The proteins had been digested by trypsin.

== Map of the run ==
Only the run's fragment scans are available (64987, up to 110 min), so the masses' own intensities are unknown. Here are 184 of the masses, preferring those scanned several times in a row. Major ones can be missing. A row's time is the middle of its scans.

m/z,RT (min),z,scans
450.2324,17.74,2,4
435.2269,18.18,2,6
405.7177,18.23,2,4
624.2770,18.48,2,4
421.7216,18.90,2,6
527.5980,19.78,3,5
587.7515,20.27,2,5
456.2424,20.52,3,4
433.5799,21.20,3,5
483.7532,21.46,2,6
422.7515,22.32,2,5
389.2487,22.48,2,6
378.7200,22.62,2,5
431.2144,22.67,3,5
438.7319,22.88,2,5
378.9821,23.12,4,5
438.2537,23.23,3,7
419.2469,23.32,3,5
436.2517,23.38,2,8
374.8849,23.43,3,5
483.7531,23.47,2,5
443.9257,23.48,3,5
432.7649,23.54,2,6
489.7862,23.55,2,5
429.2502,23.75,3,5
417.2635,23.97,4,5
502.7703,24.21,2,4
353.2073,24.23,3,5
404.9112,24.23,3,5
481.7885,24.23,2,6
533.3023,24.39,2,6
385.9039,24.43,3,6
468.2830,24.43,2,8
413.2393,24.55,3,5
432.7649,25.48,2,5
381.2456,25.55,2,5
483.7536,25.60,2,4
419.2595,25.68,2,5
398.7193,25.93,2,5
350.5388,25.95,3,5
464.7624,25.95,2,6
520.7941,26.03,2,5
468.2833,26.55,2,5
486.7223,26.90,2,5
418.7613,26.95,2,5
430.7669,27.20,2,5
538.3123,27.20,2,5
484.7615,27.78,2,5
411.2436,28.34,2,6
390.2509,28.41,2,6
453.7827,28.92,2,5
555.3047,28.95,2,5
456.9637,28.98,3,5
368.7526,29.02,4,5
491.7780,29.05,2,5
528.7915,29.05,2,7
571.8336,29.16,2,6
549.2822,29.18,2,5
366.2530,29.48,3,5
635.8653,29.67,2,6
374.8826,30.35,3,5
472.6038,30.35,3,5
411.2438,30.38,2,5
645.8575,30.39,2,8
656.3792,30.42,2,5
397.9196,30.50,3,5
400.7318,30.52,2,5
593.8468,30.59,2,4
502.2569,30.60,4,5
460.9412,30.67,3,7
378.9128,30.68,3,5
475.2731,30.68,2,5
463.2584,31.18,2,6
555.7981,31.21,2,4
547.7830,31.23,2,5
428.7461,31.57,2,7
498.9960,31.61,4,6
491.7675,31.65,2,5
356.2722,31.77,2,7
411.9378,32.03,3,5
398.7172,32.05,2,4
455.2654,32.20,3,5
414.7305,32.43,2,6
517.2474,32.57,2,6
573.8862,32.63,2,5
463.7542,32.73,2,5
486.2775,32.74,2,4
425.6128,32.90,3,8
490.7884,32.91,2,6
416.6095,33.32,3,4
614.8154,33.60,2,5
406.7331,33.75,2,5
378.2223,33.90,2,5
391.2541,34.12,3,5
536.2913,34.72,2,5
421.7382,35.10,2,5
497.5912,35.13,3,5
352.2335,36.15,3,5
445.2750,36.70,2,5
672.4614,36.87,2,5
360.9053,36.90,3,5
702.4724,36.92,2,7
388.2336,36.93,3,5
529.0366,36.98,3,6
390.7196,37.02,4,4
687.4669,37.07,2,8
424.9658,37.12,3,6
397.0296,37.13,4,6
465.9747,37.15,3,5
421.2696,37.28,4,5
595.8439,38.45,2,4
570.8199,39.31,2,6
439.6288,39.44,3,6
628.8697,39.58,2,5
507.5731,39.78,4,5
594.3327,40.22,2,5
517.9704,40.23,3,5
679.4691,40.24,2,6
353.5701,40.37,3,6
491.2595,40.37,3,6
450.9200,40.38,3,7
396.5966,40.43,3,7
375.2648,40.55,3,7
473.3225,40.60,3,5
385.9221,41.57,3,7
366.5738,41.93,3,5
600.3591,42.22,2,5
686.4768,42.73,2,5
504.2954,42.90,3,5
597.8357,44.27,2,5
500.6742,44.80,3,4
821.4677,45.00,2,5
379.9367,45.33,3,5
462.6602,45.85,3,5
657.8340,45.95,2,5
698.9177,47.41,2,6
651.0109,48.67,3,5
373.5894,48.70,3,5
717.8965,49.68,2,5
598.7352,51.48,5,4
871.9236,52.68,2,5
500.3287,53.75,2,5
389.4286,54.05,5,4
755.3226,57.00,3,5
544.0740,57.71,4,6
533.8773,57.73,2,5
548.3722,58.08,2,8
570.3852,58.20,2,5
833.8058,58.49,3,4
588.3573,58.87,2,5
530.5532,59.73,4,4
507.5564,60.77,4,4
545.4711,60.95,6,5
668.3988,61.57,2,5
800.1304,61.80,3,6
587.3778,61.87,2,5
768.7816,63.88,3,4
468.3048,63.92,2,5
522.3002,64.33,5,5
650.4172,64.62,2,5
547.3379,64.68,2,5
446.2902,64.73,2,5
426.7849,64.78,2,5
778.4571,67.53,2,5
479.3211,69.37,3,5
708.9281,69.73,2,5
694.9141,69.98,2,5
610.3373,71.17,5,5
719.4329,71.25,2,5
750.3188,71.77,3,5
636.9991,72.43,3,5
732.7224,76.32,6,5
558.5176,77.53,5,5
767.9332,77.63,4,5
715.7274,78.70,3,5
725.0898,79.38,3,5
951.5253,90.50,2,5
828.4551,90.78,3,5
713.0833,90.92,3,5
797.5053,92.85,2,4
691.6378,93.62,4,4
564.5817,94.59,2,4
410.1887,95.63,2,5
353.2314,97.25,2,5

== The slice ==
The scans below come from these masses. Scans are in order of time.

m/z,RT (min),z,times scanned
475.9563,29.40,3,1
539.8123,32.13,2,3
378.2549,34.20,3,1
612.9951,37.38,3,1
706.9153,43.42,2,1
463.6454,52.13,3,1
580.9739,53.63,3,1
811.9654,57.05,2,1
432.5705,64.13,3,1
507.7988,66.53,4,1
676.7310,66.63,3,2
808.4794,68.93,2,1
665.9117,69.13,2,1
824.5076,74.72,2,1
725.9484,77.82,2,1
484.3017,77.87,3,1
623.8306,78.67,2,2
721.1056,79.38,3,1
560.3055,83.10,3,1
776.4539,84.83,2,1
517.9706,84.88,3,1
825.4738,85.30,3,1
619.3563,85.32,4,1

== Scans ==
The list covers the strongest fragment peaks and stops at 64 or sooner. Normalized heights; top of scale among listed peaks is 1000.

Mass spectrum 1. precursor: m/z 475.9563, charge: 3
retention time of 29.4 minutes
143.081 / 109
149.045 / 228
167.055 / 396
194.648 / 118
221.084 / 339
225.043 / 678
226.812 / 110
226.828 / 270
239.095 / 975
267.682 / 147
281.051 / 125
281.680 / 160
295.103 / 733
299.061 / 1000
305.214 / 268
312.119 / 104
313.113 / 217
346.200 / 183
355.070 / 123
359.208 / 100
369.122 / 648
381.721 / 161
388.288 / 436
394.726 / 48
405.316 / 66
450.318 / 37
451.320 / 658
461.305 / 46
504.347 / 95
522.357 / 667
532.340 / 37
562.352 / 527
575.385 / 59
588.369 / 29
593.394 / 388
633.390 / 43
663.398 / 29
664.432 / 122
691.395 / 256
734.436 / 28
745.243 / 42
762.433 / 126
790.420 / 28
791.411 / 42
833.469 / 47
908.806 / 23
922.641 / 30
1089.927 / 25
Peak annotations: 451.320 = y(1) +K(tmtpro) | 522.357 = y(2) +A | 593.394 = y(3) +A | 664.432 = y(4) +A | 562.352 = b(2) +K(tmtpro)E | 281.680 = b(2)++ | 691.395 = b(3) +E | 346.200 = b(3)++ | 762.433 = b(4) +A | 381.721 = b(4)++ | 833.469 = b(5) +A | 504.347 = y(2)-H2O | 575.385 = y(3)-H2O | 405.316 = a(1) | 663.398 = a(3) | 734.436 = a(4) | 305.214 = cleaved tag
Assignment: K(tmtpro)EEAAAAK(tmtpro) - 90%

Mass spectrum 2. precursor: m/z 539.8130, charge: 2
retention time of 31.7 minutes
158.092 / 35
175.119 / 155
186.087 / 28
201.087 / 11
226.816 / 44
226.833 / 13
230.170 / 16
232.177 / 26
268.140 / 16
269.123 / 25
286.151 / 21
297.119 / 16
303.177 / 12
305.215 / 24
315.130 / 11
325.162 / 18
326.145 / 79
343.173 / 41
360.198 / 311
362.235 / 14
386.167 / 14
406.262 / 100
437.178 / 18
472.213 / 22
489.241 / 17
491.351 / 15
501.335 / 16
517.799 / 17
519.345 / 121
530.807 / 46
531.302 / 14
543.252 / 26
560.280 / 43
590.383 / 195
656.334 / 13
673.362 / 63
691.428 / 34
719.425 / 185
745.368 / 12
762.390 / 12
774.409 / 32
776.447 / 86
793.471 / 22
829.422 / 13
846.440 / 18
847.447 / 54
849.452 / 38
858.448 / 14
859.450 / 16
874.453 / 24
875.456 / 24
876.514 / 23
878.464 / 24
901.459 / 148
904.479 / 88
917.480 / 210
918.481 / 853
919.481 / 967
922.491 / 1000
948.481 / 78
Peak annotations: 175.119 = y(1) +R | 303.177 = y(2) +Q | 360.198 = y(3) +G | 489.241 = y(4) +E | 560.280 = y(5) +A | 673.362 = y(6) +L | 406.262 = b(1) +(tmtpro)-T | 519.345 = b(2) +L | 590.383 = b(3) +A | 719.425 = b(4) +E | 776.447 = b(5) +G | 158.092 = y(1)-NH3 | 286.151 = y(2)-NH3 | 343.173 = y(3)-NH3 | 472.213 = y(4)-NH3 | 543.252 = y(5)-NH3 | 656.334 = y(6)-NH3 | 501.335 = b(2)-H2O | 491.351 = a(2) | 691.428 = a(4) | 530.807 = parent-H2O++ | 531.302 = parent-NH3++ | 297.119 = internal EGQ-H2O | 315.130 = internal EGQ | 386.167 = internal AEGQ | 305.215 = cleaved tag
Assignment: (tmtpro)-TLAEGQR - 99%

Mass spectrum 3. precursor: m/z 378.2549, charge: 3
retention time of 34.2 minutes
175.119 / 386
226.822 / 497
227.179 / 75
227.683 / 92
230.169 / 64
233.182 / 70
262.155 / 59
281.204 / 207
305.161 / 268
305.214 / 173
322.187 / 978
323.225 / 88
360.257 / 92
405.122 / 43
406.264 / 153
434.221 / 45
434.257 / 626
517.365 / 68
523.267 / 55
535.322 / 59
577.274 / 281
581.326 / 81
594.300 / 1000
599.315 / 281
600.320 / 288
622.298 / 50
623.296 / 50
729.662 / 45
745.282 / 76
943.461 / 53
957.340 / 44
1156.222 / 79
Peak annotations: -
Assignment: no confident match

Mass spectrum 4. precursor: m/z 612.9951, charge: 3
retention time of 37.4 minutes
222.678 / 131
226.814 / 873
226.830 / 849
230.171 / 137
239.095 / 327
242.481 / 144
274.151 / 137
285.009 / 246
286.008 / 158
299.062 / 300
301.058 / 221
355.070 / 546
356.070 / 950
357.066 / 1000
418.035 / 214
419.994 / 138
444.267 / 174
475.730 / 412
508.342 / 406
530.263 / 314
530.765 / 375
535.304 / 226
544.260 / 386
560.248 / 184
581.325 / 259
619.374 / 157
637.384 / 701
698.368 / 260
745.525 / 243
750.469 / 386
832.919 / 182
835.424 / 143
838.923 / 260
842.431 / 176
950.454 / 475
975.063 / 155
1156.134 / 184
Peak annotations: 508.342 = y(2) +GK(tmtpro) | 637.384 = y(3) +E | 750.469 = y(4) +L | 444.267 = y(5)++ +H | 535.304 = b(2) +(tmtpro)-TE | 698.368 = b(3) +Y | 835.424 = b(4) +H | 950.454 = b(5) +D | 475.730 = b(5)++ | 544.260 = b(6)++ +H | 619.374 = y(3)-H2O
Assignment: (tmtpro)-TEYHDHLEGK(tmtpro) - 99%

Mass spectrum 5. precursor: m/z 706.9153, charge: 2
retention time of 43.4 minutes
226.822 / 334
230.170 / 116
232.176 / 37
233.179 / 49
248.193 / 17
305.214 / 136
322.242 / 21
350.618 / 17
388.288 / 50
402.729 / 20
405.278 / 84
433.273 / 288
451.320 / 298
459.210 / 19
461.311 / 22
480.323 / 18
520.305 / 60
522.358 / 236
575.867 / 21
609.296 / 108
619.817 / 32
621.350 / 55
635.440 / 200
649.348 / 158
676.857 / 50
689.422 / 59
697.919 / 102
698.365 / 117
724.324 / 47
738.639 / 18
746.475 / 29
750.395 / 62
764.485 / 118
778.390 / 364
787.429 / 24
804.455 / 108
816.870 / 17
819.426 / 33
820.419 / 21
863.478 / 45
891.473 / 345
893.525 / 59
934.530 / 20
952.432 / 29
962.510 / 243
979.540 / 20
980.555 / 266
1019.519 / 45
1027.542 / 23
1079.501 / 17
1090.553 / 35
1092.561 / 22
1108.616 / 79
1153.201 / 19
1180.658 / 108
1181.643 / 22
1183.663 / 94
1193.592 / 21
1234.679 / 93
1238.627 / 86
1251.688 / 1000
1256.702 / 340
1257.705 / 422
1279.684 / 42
Peak annotations: 451.320 = y(1) +K(tmtpro) | 522.358 = y(2) +A | 635.440 = y(3) +L | 764.485 = y(4) +E | 893.525 = y(5) +E | 980.555 = y(6) +S | 433.273 = b(1) +(tmtpro)-Q | 520.305 = b(2) +S | 649.348 = b(3) +E | 778.390 = b(4) +E | 891.473 = b(5) +L | 962.510 = b(6) +A | 746.475 = y(4)-H2O | 405.278 = a(1) | 621.350 = a(3) | 750.395 = a(4) | 863.478 = a(5) | 459.210 = internal SEEL | 305.214 = cleaved tag
Assignment: (tmtpro)-QSEELAK(tmtpro) - 99%
Likely interfering peptide: (tmtpro)-RLDDVYGDR (2+), giving 609.296 = y(5) | 689.422 = b(3) | 724.324 = y(6) | 804.455 = b(4) | 952.432 = y(8) | 1238.627 = b(8)

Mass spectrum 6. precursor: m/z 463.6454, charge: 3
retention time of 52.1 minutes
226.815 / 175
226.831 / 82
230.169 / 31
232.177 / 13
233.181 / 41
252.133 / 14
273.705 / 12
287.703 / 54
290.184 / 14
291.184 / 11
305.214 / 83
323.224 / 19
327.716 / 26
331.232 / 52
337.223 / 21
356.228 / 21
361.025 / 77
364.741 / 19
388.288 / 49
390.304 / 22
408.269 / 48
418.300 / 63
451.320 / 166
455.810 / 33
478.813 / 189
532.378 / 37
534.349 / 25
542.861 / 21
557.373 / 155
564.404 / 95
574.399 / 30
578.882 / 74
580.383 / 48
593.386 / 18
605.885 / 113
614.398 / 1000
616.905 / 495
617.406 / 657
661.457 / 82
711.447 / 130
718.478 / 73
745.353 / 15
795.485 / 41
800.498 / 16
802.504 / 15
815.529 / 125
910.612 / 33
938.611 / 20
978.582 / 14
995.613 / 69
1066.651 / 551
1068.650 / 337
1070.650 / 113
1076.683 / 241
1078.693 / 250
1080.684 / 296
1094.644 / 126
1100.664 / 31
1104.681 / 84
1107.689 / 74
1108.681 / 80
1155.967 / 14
Peak annotations: 451.320 = y(1) +K(tmtpro) | 564.404 = y(2) +L | 661.457 = y(3) +P | 331.232 = y(3)++ | 718.478 = y(4) +G | 815.529 = y(5) +P | 408.269 = y(5)++ | 418.300 = b(1) +(tmtpro)-L | 574.399 = b(2) +R | 287.703 = b(2)++ | 364.741 = b(4)++ +PG | 938.611 = b(6) +PL | 557.373 = b(2)-NH3 | 327.716 = b(3)-NH3++ | 711.447 = b(4)-NH3 | 356.228 = b(4)-NH3++ | 390.304 = a(1) | 910.612 = a(6) | 305.214 = cleaved tag
Assignment: (tmtpro)-LRPGPLK(tmtpro) - 99%

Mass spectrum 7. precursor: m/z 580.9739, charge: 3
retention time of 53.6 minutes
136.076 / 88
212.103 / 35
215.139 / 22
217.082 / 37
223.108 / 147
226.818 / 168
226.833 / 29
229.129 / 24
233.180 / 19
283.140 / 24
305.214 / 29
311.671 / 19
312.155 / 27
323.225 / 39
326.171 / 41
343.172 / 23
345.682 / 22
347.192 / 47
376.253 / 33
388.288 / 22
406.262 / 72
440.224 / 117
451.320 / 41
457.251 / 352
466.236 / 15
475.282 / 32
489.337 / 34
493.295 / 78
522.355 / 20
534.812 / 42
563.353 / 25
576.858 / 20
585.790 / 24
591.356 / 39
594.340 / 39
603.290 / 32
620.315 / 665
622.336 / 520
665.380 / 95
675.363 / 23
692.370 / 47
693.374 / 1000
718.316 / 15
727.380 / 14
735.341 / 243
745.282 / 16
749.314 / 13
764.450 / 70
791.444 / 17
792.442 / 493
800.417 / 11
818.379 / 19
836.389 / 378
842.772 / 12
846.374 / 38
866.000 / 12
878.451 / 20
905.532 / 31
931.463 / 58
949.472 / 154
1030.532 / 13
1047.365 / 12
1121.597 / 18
Peak annotations: 457.251 = y(4) | 229.129 = y(4)++ | 620.315 = y(5) +Y | 735.341 = y(6) +D | 836.389 = y(7) +T | 949.472 = y(8) +L | 406.262 = b(1) +(tmtpro)-T | 493.295 = b(2) +S | 622.336 = b(3) +E | 693.374 = b(4) +A | 792.442 = b(5) +V | 905.532 = b(6) +L | 1121.597 = b(8) +TD | 343.172 = y(3)-NH3 | 440.224 = y(4)-NH3 | 603.290 = y(5)-NH3 | 718.316 = y(6)-NH3 | 818.379 = y(7)-H2O | 931.463 = y(8)-H2O | 466.236 = y(8)-H2O++ | 1030.532 = y(9)-H2O | 475.282 = b(2)-H2O | 675.363 = b(4)-H2O | 594.340 = a(3) | 665.380 = a(4) | 764.450 = a(5) | 212.103 = internal PN | 215.139 = internal LT | 217.082 = internal SE | 283.140 = internal PNA | 136.076 = imm Y | 305.214 = cleaved tag
Assignment: (tmtpro)-TSEAVLTDYPNAR - 99%

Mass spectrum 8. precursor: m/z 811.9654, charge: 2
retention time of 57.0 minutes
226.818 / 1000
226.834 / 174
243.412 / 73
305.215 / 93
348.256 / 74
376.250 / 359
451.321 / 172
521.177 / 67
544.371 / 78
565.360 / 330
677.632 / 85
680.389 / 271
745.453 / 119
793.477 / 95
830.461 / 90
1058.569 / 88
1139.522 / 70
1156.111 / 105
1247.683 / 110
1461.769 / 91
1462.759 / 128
Peak annotations: 451.321 = y(1) +K(tmtpro) | 565.360 = y(2) +N | 680.389 = y(3) +N(deam) | 793.477 = y(4) +I | 1247.683 = y(8) | 376.250 = b(1) +(tmtpro)-A | 830.461 = b(5) | 1058.569 = b(7) +IN(deam) | 348.256 = a(1) | 305.215 = cleaved tag
Assignment: (tmtpro)-APIEDIN(deam)NK(tmtpro) - 99%

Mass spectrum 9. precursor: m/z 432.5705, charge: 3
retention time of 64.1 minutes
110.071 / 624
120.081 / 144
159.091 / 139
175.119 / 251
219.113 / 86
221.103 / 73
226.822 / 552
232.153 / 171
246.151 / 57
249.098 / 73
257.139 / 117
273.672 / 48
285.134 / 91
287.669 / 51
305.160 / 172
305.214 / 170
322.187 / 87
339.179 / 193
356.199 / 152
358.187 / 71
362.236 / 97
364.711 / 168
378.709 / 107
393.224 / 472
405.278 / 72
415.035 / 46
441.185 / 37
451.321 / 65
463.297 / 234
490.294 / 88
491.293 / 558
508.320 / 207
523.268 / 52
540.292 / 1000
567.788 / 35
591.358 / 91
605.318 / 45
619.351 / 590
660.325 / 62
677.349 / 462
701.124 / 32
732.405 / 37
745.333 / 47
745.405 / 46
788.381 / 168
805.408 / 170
Peak annotations: 175.119 = y(1) +R | 322.187 = y(2) +F | 393.224 = y(3) +A | 540.292 = y(4) +F | 677.349 = y(5) +H | 339.179 = y(5)++ | 805.408 = y(6) +Q | 491.293 = b(1) +(tmtpro)-W | 619.351 = b(2) +Q | 378.709 = b(3)++ +H | 305.160 = y(2)-NH3 | 523.268 = y(4)-NH3 | 660.325 = y(5)-NH3 | 788.381 = y(6)-NH3 | 463.297 = a(1) | 591.358 = a(2) | 219.113 = internal FA | 257.139 = internal HF-CO | 285.134 = internal HF | 110.071 = imm H | 120.081 = imm F | 159.091 = imm W | 305.214 = cleaved tag
Assignment: (tmtpro)-WQHFAFR - 99%

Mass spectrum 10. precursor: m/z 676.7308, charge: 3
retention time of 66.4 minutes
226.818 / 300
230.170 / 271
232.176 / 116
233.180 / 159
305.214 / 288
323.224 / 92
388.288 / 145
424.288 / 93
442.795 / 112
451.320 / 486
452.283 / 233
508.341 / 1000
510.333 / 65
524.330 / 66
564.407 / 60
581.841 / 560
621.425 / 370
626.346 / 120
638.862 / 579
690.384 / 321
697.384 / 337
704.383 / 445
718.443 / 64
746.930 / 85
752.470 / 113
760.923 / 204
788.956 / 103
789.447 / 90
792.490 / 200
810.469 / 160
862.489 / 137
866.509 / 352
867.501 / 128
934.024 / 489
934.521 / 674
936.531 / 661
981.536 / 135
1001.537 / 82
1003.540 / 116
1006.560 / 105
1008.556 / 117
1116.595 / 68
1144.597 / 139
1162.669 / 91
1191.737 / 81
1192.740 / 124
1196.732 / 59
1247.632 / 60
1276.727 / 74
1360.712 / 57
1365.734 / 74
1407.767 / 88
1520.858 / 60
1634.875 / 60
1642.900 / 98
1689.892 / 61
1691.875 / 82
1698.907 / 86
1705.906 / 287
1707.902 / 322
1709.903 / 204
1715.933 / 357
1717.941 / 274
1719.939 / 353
Peak annotations: 451.320 = y(1) +K(tmtpro) | 508.341 = y(2) +G | 621.425 = y(3) +I | 752.470 = y(4) +M | 866.509 = y(5) +N | 981.536 = y(6) +D | 1144.597 = y(7) +Y | 788.956 = y(8)++ +K(tmtpro) | 452.283 = b(1) +(tmtpro)-F | 442.795 = b(2)++ +K(tmtpro) | 524.330 = b(3)++ +Y | 1162.669 = b(4) +D | 581.841 = b(4)++ | 1276.727 = b(5) +N | 638.862 = b(5)++ | 1407.767 = b(6) +M | 704.383 = b(6)++ | 1520.858 = b(7) +I | 760.923 = b(7)++ | 424.288 = a(1) | 305.214 = cleaved tag
Assignment: (tmtpro)-FK(tmtpro)YDNMIGK(tmtpro) - 99%

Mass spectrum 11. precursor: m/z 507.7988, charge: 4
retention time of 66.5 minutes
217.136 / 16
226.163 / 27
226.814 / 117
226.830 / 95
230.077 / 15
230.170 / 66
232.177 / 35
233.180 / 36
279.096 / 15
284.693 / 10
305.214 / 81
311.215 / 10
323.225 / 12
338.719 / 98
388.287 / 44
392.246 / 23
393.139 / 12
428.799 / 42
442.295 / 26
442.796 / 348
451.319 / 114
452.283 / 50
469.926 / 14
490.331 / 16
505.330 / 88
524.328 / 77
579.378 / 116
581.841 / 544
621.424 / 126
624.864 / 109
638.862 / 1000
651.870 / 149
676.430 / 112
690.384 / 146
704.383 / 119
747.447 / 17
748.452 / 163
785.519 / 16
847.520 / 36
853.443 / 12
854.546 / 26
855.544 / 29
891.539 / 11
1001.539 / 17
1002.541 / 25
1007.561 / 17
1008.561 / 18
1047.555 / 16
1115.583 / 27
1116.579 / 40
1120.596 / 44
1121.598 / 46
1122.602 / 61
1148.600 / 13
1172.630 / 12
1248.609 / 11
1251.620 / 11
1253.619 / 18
The same neutral mass as scan 10, in a different charge state and at about the same time. Recurring here: that scan's b(1), b(2)++, b(3)++, b(4)++, b(5)++, b(6)++, y(1) and y(3).
Peak annotations: 451.319 = y(1) +K(tmtpro) | 226.163 = y(1)++ | 621.424 = y(3) +IG | 311.215 = y(3)++ | 452.283 = b(1) +(tmtpro)-F | 442.796 = b(2)++ +K(tmtpro) | 524.328 = b(3)++ +Y | 581.841 = b(4)++ +D | 638.862 = b(5)++ +N | 704.383 = b(6)++ +M | 490.331 = y(2)-H2O | 230.077 = internal DN | 279.096 = internal YD | 393.139 = internal YDN | 305.214 = cleaved tag
Assignment: (tmtpro)-FK(tmtpro)YDNMIGK(tmtpro) - 99%

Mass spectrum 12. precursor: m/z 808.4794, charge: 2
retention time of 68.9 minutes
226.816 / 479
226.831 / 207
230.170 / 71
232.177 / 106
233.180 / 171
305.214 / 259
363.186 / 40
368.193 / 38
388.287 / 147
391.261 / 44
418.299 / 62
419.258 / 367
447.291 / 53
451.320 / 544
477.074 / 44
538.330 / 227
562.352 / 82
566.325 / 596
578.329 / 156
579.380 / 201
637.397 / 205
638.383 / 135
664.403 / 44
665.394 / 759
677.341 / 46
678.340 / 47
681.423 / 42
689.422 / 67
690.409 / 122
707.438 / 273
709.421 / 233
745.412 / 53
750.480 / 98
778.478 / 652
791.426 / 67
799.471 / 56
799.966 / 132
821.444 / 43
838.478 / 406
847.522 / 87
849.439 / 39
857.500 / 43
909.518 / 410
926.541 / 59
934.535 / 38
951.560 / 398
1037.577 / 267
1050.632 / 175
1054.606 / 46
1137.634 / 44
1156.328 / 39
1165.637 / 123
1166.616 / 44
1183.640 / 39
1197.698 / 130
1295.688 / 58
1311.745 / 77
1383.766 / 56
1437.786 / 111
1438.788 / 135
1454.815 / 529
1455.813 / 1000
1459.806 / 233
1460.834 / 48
Peak annotations: 451.320 = y(1) +K(tmtpro) | 579.380 = y(2) +Q | 707.438 = y(3) +Q | 838.478 = y(4) +M | 951.560 = y(5) +L | 1050.632 = y(6) +V | 1197.698 = y(7) +F | 419.258 = b(1) +(tmtpro)-N | 566.325 = b(2) +F | 665.394 = b(3) +V | 778.478 = b(4) +L | 909.518 = b(5) +M | 1037.577 = b(6) +Q | 1165.637 = b(7) +Q | 562.352 = y(2)-NH3 | 689.422 = y(3)-H2O | 690.409 = y(3)-NH3 | 821.444 = y(4)-NH3 | 934.535 = y(5)-NH3 | 391.261 = a(1) | 538.330 = a(2) | 637.397 = a(3) | 750.480 = a(4) | 1137.634 = a(7) | 799.471 = parent-H2O++ | 799.966 = parent-NH3++ | 305.214 = cleaved tag
Assignment: (tmtpro)-NFVLMQQK(tmtpro) - 99%

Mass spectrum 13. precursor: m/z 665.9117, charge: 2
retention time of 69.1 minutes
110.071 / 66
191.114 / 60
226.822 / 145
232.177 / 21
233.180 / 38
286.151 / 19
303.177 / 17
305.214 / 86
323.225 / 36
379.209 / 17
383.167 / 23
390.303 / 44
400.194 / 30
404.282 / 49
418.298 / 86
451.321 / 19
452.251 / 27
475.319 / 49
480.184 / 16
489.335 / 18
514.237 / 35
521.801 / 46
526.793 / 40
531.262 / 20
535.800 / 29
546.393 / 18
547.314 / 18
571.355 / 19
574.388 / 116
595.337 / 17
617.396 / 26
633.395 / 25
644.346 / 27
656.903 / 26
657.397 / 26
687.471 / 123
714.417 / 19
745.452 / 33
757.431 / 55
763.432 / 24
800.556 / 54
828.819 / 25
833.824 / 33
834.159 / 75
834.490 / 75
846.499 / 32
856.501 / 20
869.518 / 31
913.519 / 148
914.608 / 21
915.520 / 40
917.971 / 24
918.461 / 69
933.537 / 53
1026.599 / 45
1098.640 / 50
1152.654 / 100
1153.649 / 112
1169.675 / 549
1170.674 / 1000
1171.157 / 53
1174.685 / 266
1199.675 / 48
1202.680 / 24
Peak annotations: 303.177 = y(2) +QR | 531.262 = y(4) +NN | 644.346 = y(5) +L | 757.431 = y(6) +L | 856.501 = y(7) +V | 913.519 = y(8) +G | 418.298 = b(1) +(tmtpro)-L | 475.319 = b(2) +G | 574.388 = b(3) +V | 687.471 = b(4) +L | 800.556 = b(5) +L | 286.151 = y(2)-NH3 | 400.194 = y(3)-NH3 | 514.237 = y(4)-NH3 | 390.303 = a(1) | 546.393 = a(3) | 656.903 = parent-H2O++ | 657.397 = parent-NH3++ | 305.214 = cleaved tag
Assignment: (tmtpro)-LGVLLNNQR - 99%

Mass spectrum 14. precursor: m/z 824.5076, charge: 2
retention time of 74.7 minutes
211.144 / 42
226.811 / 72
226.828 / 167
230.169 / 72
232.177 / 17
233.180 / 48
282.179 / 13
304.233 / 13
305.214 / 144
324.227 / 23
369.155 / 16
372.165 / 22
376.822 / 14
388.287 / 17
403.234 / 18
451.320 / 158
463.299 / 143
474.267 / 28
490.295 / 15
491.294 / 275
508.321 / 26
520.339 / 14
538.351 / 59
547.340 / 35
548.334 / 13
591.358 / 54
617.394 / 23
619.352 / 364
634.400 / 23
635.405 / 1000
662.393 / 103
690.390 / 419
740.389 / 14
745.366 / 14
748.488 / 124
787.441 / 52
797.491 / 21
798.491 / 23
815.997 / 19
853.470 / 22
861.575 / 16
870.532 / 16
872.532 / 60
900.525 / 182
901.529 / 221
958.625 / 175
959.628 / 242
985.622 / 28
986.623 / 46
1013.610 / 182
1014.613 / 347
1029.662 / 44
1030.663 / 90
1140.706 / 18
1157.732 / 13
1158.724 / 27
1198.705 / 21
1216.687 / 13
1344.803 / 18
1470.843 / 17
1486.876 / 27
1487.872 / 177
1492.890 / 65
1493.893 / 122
Peak annotations: 451.320 = y(1) +K(tmtpro) | 538.351 = y(2) +S | 635.405 = y(3) +P | 748.488 = y(4) +I | 861.575 = y(5) +I | 958.625 = y(6) +P | 1029.662 = y(7) +A | 1157.732 = y(8) +Q | 491.294 = b(1) +(tmtpro)-W | 619.352 = b(2) +Q | 690.390 = b(3) +A | 787.441 = b(4) +P | 900.525 = b(5) +I | 1013.610 = b(6) +I | 520.339 = y(2)-H2O | 617.394 = y(3)-H2O | 463.299 = a(1) | 591.358 = a(2) | 662.393 = a(3) | 872.532 = a(5) | 985.622 = a(6) | 815.997 = parent-NH3++ | 211.144 = internal PI | 282.179 = internal API | 324.227 = internal PII | 305.214 = cleaved tag
Assignment: (tmtpro)-WQAPIIPSK(tmtpro) - 99%

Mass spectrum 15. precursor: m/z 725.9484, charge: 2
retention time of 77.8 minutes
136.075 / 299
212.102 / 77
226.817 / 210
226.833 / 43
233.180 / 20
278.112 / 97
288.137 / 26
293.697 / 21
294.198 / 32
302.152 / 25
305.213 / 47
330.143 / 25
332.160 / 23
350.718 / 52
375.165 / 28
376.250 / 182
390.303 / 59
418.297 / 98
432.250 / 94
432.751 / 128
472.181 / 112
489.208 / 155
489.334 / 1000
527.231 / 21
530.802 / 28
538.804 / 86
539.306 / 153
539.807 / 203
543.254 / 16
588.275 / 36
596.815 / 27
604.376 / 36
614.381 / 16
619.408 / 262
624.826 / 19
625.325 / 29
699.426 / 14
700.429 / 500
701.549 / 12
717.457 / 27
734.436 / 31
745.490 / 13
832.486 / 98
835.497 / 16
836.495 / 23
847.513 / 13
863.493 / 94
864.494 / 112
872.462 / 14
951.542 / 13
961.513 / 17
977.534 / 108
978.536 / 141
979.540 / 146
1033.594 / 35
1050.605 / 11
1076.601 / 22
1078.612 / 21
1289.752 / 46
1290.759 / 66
Peak annotations: 619.408 = y(3) +PAK(tmtpro) | 734.436 = y(4) +D | 847.513 = y(5) +L | 1033.594 = y(6) +W | 418.297 = b(1) +(tmtpro)-I | 604.376 = b(2) +W | 717.457 = b(3) +L | 832.486 = b(4) +D | 390.303 = a(1) | 305.213 = cleaved tag
Assignment: (tmtpro)-IWLDPAK(tmtpro) - 90%

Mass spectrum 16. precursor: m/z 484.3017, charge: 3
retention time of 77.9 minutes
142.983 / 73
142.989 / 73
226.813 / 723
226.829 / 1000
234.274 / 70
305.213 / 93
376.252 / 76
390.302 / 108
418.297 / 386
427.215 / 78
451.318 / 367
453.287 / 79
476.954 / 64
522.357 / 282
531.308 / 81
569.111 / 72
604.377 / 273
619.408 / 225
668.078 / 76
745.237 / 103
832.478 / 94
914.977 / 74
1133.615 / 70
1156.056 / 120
The same neutral mass as scan 15, in a different charge state and at about the same time. Shared peaks include that scan's b(1), b(2), b(4) and y(3).
Peak annotations: 451.318 = y(1) +K(tmtpro) | 522.357 = y(2) +A | 619.408 = y(3) +P | 418.297 = b(1) +(tmtpro)-I | 604.377 = b(2) +W | 832.478 = b(4) +LD | 390.302 = a(1) | 305.213 = cleaved tag
Assignment: (tmtpro)-IWLDPAK(tmtpro) - 98%

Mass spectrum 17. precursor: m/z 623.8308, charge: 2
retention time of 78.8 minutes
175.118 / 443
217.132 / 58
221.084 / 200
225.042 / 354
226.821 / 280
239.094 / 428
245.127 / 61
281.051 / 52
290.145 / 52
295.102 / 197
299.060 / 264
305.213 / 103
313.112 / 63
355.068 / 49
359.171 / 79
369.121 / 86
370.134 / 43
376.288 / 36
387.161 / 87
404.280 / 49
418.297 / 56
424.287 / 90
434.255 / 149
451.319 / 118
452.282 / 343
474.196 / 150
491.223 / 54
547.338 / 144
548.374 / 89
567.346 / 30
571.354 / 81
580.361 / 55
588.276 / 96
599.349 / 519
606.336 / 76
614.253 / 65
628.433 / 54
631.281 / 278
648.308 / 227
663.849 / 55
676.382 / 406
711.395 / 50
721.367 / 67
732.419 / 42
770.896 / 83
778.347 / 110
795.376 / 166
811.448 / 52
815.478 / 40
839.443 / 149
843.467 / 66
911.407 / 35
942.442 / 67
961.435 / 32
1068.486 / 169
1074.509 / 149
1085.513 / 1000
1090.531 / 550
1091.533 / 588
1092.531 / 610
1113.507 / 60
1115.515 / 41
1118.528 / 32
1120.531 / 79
Peak annotations: 175.118 = y(1) +R | 290.145 = y(2) +D | 648.308 = y(5) +PFN | 795.376 = y(6) +F | 452.282 = b(1) +(tmtpro)-F | 599.349 = b(2) +F | 843.467 = b(4) +PF | 387.161 = y(3)-NH3 | 631.281 = y(5)-NH3 | 778.347 = y(6)-NH3 | 424.287 = a(1) | 571.354 = a(2) | 815.478 = a(4) | 359.171 = internal PFN | 474.196 = internal PFND | 305.213 = cleaved tag
Assignment: (tmtpro)-FFPFNDR - 99%

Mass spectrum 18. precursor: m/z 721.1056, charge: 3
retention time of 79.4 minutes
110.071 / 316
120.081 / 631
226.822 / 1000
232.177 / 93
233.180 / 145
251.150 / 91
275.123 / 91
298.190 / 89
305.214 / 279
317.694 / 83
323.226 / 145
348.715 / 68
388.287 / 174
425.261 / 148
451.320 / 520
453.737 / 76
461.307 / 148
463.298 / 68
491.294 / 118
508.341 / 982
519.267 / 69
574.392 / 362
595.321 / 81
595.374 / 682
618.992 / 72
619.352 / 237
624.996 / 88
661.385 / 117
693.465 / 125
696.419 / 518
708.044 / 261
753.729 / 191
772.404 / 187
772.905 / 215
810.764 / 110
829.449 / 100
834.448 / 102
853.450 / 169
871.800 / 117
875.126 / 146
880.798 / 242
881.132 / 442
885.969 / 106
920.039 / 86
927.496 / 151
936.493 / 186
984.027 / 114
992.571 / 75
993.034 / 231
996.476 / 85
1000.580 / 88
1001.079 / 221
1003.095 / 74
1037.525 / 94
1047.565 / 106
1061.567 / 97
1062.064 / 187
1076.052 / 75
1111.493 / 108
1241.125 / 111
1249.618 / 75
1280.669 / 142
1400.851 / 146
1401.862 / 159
Peak annotations: -
Assignment: none found

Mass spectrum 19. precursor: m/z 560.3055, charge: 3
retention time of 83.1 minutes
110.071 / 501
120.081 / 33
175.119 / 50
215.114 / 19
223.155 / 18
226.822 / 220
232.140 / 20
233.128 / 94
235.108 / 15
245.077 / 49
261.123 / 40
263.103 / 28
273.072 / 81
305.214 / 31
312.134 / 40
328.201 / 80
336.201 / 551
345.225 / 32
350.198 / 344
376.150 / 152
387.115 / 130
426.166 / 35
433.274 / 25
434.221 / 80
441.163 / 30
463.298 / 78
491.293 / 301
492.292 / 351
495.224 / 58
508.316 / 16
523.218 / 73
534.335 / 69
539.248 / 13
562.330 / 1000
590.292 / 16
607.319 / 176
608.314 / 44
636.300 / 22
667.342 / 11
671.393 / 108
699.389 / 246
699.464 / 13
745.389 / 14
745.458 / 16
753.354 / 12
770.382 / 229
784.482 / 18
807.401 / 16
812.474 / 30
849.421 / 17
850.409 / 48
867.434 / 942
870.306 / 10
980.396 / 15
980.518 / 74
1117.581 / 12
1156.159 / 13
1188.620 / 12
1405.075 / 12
Peak annotations: 175.119 = y(1) +R | 232.140 = y(2) +G | 345.225 = y(3) +L | 492.292 = y(4) +F | 607.319 = y(5) +D | 770.382 = y(6) +Y | 867.434 = y(7) +P | 434.221 = y(7)++ | 980.518 = y(8) +L | 1117.581 = y(9) +H | 1188.620 = y(10) +A | 491.293 = b(1) +(tmtpro)-W | 562.330 = b(2) +A | 699.389 = b(3) +H | 350.198 = b(3)++ | 812.474 = b(4) +L | 215.114 = y(2)-NH3 | 328.201 = y(3)-NH3 | 590.292 = y(5)-NH3 | 753.354 = y(6)-NH3 | 849.421 = y(7)-H2O | 850.409 = y(7)-NH3 | 463.298 = a(1) | 534.335 = a(2) | 671.393 = a(3) | 784.482 = a(4) | 233.128 = internal PY-CO | 235.108 = internal DF-CO | 261.123 = internal PY | 263.103 = internal DF | 376.150 = internal PYD | 426.166 = internal YDF | 523.218 = internal PYDF | 539.248 = internal YDFL | 636.300 = internal PYDFL | 110.071 = imm H | 120.081 = imm F | 305.214 = cleaved tag
Assignment: (tmtpro)-WAHLPYDFLGR - 99%

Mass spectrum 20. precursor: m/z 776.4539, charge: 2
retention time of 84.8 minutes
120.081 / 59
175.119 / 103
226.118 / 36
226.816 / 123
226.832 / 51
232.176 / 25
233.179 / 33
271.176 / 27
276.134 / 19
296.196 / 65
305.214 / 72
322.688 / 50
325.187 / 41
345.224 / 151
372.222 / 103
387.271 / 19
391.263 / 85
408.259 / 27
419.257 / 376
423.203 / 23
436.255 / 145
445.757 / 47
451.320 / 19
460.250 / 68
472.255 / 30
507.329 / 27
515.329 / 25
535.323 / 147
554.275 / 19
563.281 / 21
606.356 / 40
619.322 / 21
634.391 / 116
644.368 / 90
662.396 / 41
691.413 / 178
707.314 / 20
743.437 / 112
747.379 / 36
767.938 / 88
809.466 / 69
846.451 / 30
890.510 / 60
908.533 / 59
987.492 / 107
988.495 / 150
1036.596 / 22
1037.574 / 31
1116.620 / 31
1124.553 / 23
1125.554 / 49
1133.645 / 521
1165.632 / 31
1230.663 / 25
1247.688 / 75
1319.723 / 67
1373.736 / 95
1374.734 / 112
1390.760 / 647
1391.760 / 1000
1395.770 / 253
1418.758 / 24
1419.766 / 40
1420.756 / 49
Peak annotations: 175.119 = y(1) +R | 387.271 = y(3) +VL | 515.329 = y(4) +Q | 662.396 = y(5) +F | 809.466 = y(6) +F | 908.533 = y(7) +V | 1036.596 = y(8) +Q | 1133.645 = y(9) +P | 419.257 = b(1) +(tmtpro)-N | 644.368 = b(3) +PQ | 743.437 = b(4) +V | 890.510 = b(5) +F | 1037.574 = b(6) +F | 1165.632 = b(7) +Q | 271.176 = y(2)-NH3 | 1116.620 = y(9)-NH3 | 391.263 = a(1) | 767.938 = parent-NH3++ | 325.187 = internal PQV | 423.203 = internal FFQ | 472.255 = internal PQVF | 619.322 = internal PQVFF | 747.379 = internal PQVFFQ | 120.081 = imm F | 305.214 = cleaved tag
Assignment: (tmtpro)-NPQVFFQVLR - 99%

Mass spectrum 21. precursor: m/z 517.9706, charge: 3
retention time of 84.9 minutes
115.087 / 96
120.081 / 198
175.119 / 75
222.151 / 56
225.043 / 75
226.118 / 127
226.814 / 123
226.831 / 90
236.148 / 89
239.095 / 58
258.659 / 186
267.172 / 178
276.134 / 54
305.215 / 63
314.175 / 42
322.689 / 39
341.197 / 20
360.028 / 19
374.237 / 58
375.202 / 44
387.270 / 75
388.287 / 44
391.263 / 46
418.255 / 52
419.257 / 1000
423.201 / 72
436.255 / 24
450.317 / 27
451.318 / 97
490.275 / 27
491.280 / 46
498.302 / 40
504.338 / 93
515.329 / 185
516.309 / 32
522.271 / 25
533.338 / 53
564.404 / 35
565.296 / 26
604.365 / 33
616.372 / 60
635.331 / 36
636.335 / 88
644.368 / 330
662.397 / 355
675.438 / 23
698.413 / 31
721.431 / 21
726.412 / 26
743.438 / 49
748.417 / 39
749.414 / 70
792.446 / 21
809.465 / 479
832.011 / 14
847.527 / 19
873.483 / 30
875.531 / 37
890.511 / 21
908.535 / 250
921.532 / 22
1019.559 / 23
The same neutral mass as scan 20, at another charge and at about the same time. The peaks in common include scan 20's b(4), b(5), y(1), y(3), y(4), y(5), y(6) and y(7).
Peak annotations: 175.119 = y(1) +R | 387.270 = y(3) +VL | 515.329 = y(4) +Q | 662.397 = y(5) +F | 809.465 = y(6) +F | 908.535 = y(7) +V | 419.257 = b(1) +(tmtpro)-N | 516.309 = b(2) +P | 644.368 = b(3) +Q | 743.438 = b(4) +V | 890.511 = b(5) +F | 792.446 = y(6)-NH3 | 498.302 = b(2)-H2O | 726.412 = b(4)-NH3 | 873.483 = b(5)-NH3 | 1019.559 = b(6)-H2O | 391.263 = a(1) | 616.372 = a(3) | 226.118 = internal PQ | 276.134 = internal FQ | 375.202 = internal QVF | 423.201 = internal FFQ | 522.271 = internal QVFF | 120.081 = imm F | 305.215 = cleaved tag
Assignment: (tmtpro)-NPQVFFQVLR - 99%

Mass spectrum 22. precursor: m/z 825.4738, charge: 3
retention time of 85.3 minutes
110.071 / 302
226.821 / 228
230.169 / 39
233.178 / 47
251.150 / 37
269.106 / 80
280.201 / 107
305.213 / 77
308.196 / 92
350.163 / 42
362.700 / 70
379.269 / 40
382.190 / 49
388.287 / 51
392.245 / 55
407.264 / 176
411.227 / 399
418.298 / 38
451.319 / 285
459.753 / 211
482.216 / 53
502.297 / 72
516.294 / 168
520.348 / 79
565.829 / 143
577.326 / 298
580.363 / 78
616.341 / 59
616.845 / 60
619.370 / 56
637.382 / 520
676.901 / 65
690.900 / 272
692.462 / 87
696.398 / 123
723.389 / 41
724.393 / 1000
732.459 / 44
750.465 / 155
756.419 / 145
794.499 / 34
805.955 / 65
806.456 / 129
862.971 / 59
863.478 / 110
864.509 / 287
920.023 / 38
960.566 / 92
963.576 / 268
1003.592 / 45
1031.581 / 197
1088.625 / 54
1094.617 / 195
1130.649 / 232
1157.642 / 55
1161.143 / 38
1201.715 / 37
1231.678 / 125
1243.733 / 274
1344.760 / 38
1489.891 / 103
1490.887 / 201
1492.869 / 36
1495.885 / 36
Peak annotations: 451.319 = y(1) +K(tmtpro) | 580.363 = y(2) +E | 637.382 = y(3) +G | 750.465 = y(4) +I | 864.509 = y(5) +N | 963.576 = y(6) +V | 1094.617 = y(7) +M | 1231.678 = y(8) +H | 616.341 = y(8)++ | 1344.760 = y(9) +I | 392.245 = b(1) +(tmtpro)-S | 577.326 = b(3) +GQ | 724.393 = b(4) +F | 1031.581 = b(7) +PPI | 1130.649 = b(8) +V | 1243.733 = b(9) +I | 690.900 = b(10)++ +H | 756.419 = b(11)++ +M | 805.955 = b(12)++ +V | 862.971 = b(13)++ +N | 619.370 = y(3)-H2O | 732.459 = y(4)-H2O | 696.398 = a(4) | 1003.592 = a(7) | 251.150 = internal IH | 269.106 = internal HM | 308.196 = internal PPI | 382.190 = internal IHM | 407.264 = internal PPIV | 482.216 = internal HMVN | 520.348 = internal PPIVI | 110.071 = imm H | 305.213 = cleaved tag | 616.845 = y(8)++ iso1 | 863.478 = b(13)++ iso1
Assignment: (tmtpro)-SGQFPPIVIHMVNIGEK(tmtpro) - 99%

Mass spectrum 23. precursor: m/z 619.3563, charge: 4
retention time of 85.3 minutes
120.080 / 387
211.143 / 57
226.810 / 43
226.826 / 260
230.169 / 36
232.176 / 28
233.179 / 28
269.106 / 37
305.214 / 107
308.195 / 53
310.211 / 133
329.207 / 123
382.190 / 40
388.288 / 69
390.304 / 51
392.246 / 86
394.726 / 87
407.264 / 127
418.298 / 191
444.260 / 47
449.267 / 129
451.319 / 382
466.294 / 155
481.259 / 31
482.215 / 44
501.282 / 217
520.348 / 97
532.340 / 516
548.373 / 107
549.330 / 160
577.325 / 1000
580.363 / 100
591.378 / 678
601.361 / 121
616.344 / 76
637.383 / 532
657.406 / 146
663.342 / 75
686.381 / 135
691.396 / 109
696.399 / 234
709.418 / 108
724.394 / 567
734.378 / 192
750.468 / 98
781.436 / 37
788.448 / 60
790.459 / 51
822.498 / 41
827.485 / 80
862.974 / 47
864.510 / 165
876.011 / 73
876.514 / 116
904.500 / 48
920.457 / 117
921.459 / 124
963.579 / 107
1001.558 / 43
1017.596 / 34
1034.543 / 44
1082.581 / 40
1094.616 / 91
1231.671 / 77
Same neutral mass as scan 22, in a different charge state and at about the same time. Shared peaks include that scan's y(2), y(3), y(4), y(5), y(6), y(7), y(8) and y(8)++.
Peak annotations: 451.319 = y(1) +K(tmtpro) | 580.363 = y(2) +E | 637.383 = y(3) +G | 750.468 = y(4) +I | 864.510 = y(5) +N | 963.579 = y(6) +V | 1094.616 = y(7) +M | 1231.671 = y(8) +H | 616.344 = y(8)++ | 827.485 = y(12)++ | 876.011 = y(13)++ +P | 392.246 = b(1) +(tmtpro)-S | 449.267 = b(2) +G | 577.325 = b(3) +Q | 724.394 = b(4) +F | 862.974 = b(13)++ | 549.330 = a(3) | 696.399 = a(4) | 211.143 = internal PI | 269.106 = internal HM | 308.195 = internal PPI | 310.211 = internal PIV | 382.190 = internal IHM | 407.264 = internal PPIV | 481.259 = internal VIHM | 482.215 = internal HMVN | 520.348 = internal PPIVI | 657.406 = internal PPIVIH | 691.396 = internal PIVIHM | 120.080 = imm F | 305.214 = cleaved tag | 876.514 = y(13)++ iso1
Assignment: (tmtpro)-SGQFPPIVIHMVNIGEK(tmtpro) - 99%

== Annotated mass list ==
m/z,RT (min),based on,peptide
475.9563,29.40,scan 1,K(tmtpro)EEAAAAK(tmtpro)
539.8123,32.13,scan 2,(tmtpro)-TLAEGQR
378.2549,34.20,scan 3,unknown
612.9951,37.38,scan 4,(tmtpro)-TEYHDHLEGK(tmtpro)
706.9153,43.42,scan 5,(tmtpro)-QSEELAK(tmtpro)
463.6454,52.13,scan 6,(tmtpro)-LRPGPLK(tmtpro)
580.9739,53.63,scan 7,(tmtpro)-TSEAVLTDYPNAR
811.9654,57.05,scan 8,(tmtpro)-APIEDIN(deam)NK(tmtpro)
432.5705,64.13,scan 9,(tmtpro)-WQHFAFR
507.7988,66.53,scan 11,(tmtpro)-FK(tmtpro)YDNMIGK(tmtpro)
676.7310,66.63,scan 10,(tmtpro)-FK(tmtpro)YDNMIGK(tmtpro)
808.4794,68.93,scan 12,(tmtpro)-NFVLMQQK(tmtpro)
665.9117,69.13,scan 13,(tmtpro)-LGVLLNNQR
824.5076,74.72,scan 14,(tmtpro)-WQAPIIPSK(tmtpro)
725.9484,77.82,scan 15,(tmtpro)-IWLDPAK(tmtpro)
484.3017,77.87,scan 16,(tmtpro)-IWLDPAK(tmtpro)
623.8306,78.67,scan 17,(tmtpro)-FFPFNDR
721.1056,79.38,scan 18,unknown
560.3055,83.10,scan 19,(tmtpro)-WAHLPYDFLGR
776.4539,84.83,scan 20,(tmtpro)-NPQVFFQVLR
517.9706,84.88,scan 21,(tmtpro)-NPQVFFQVLR
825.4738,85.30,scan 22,(tmtpro)-SGQFPPIVIHMVNIGEK(tmtpro)
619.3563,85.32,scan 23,(tmtpro)-SGQFPPIVIHMVNIGEK(tmtpro)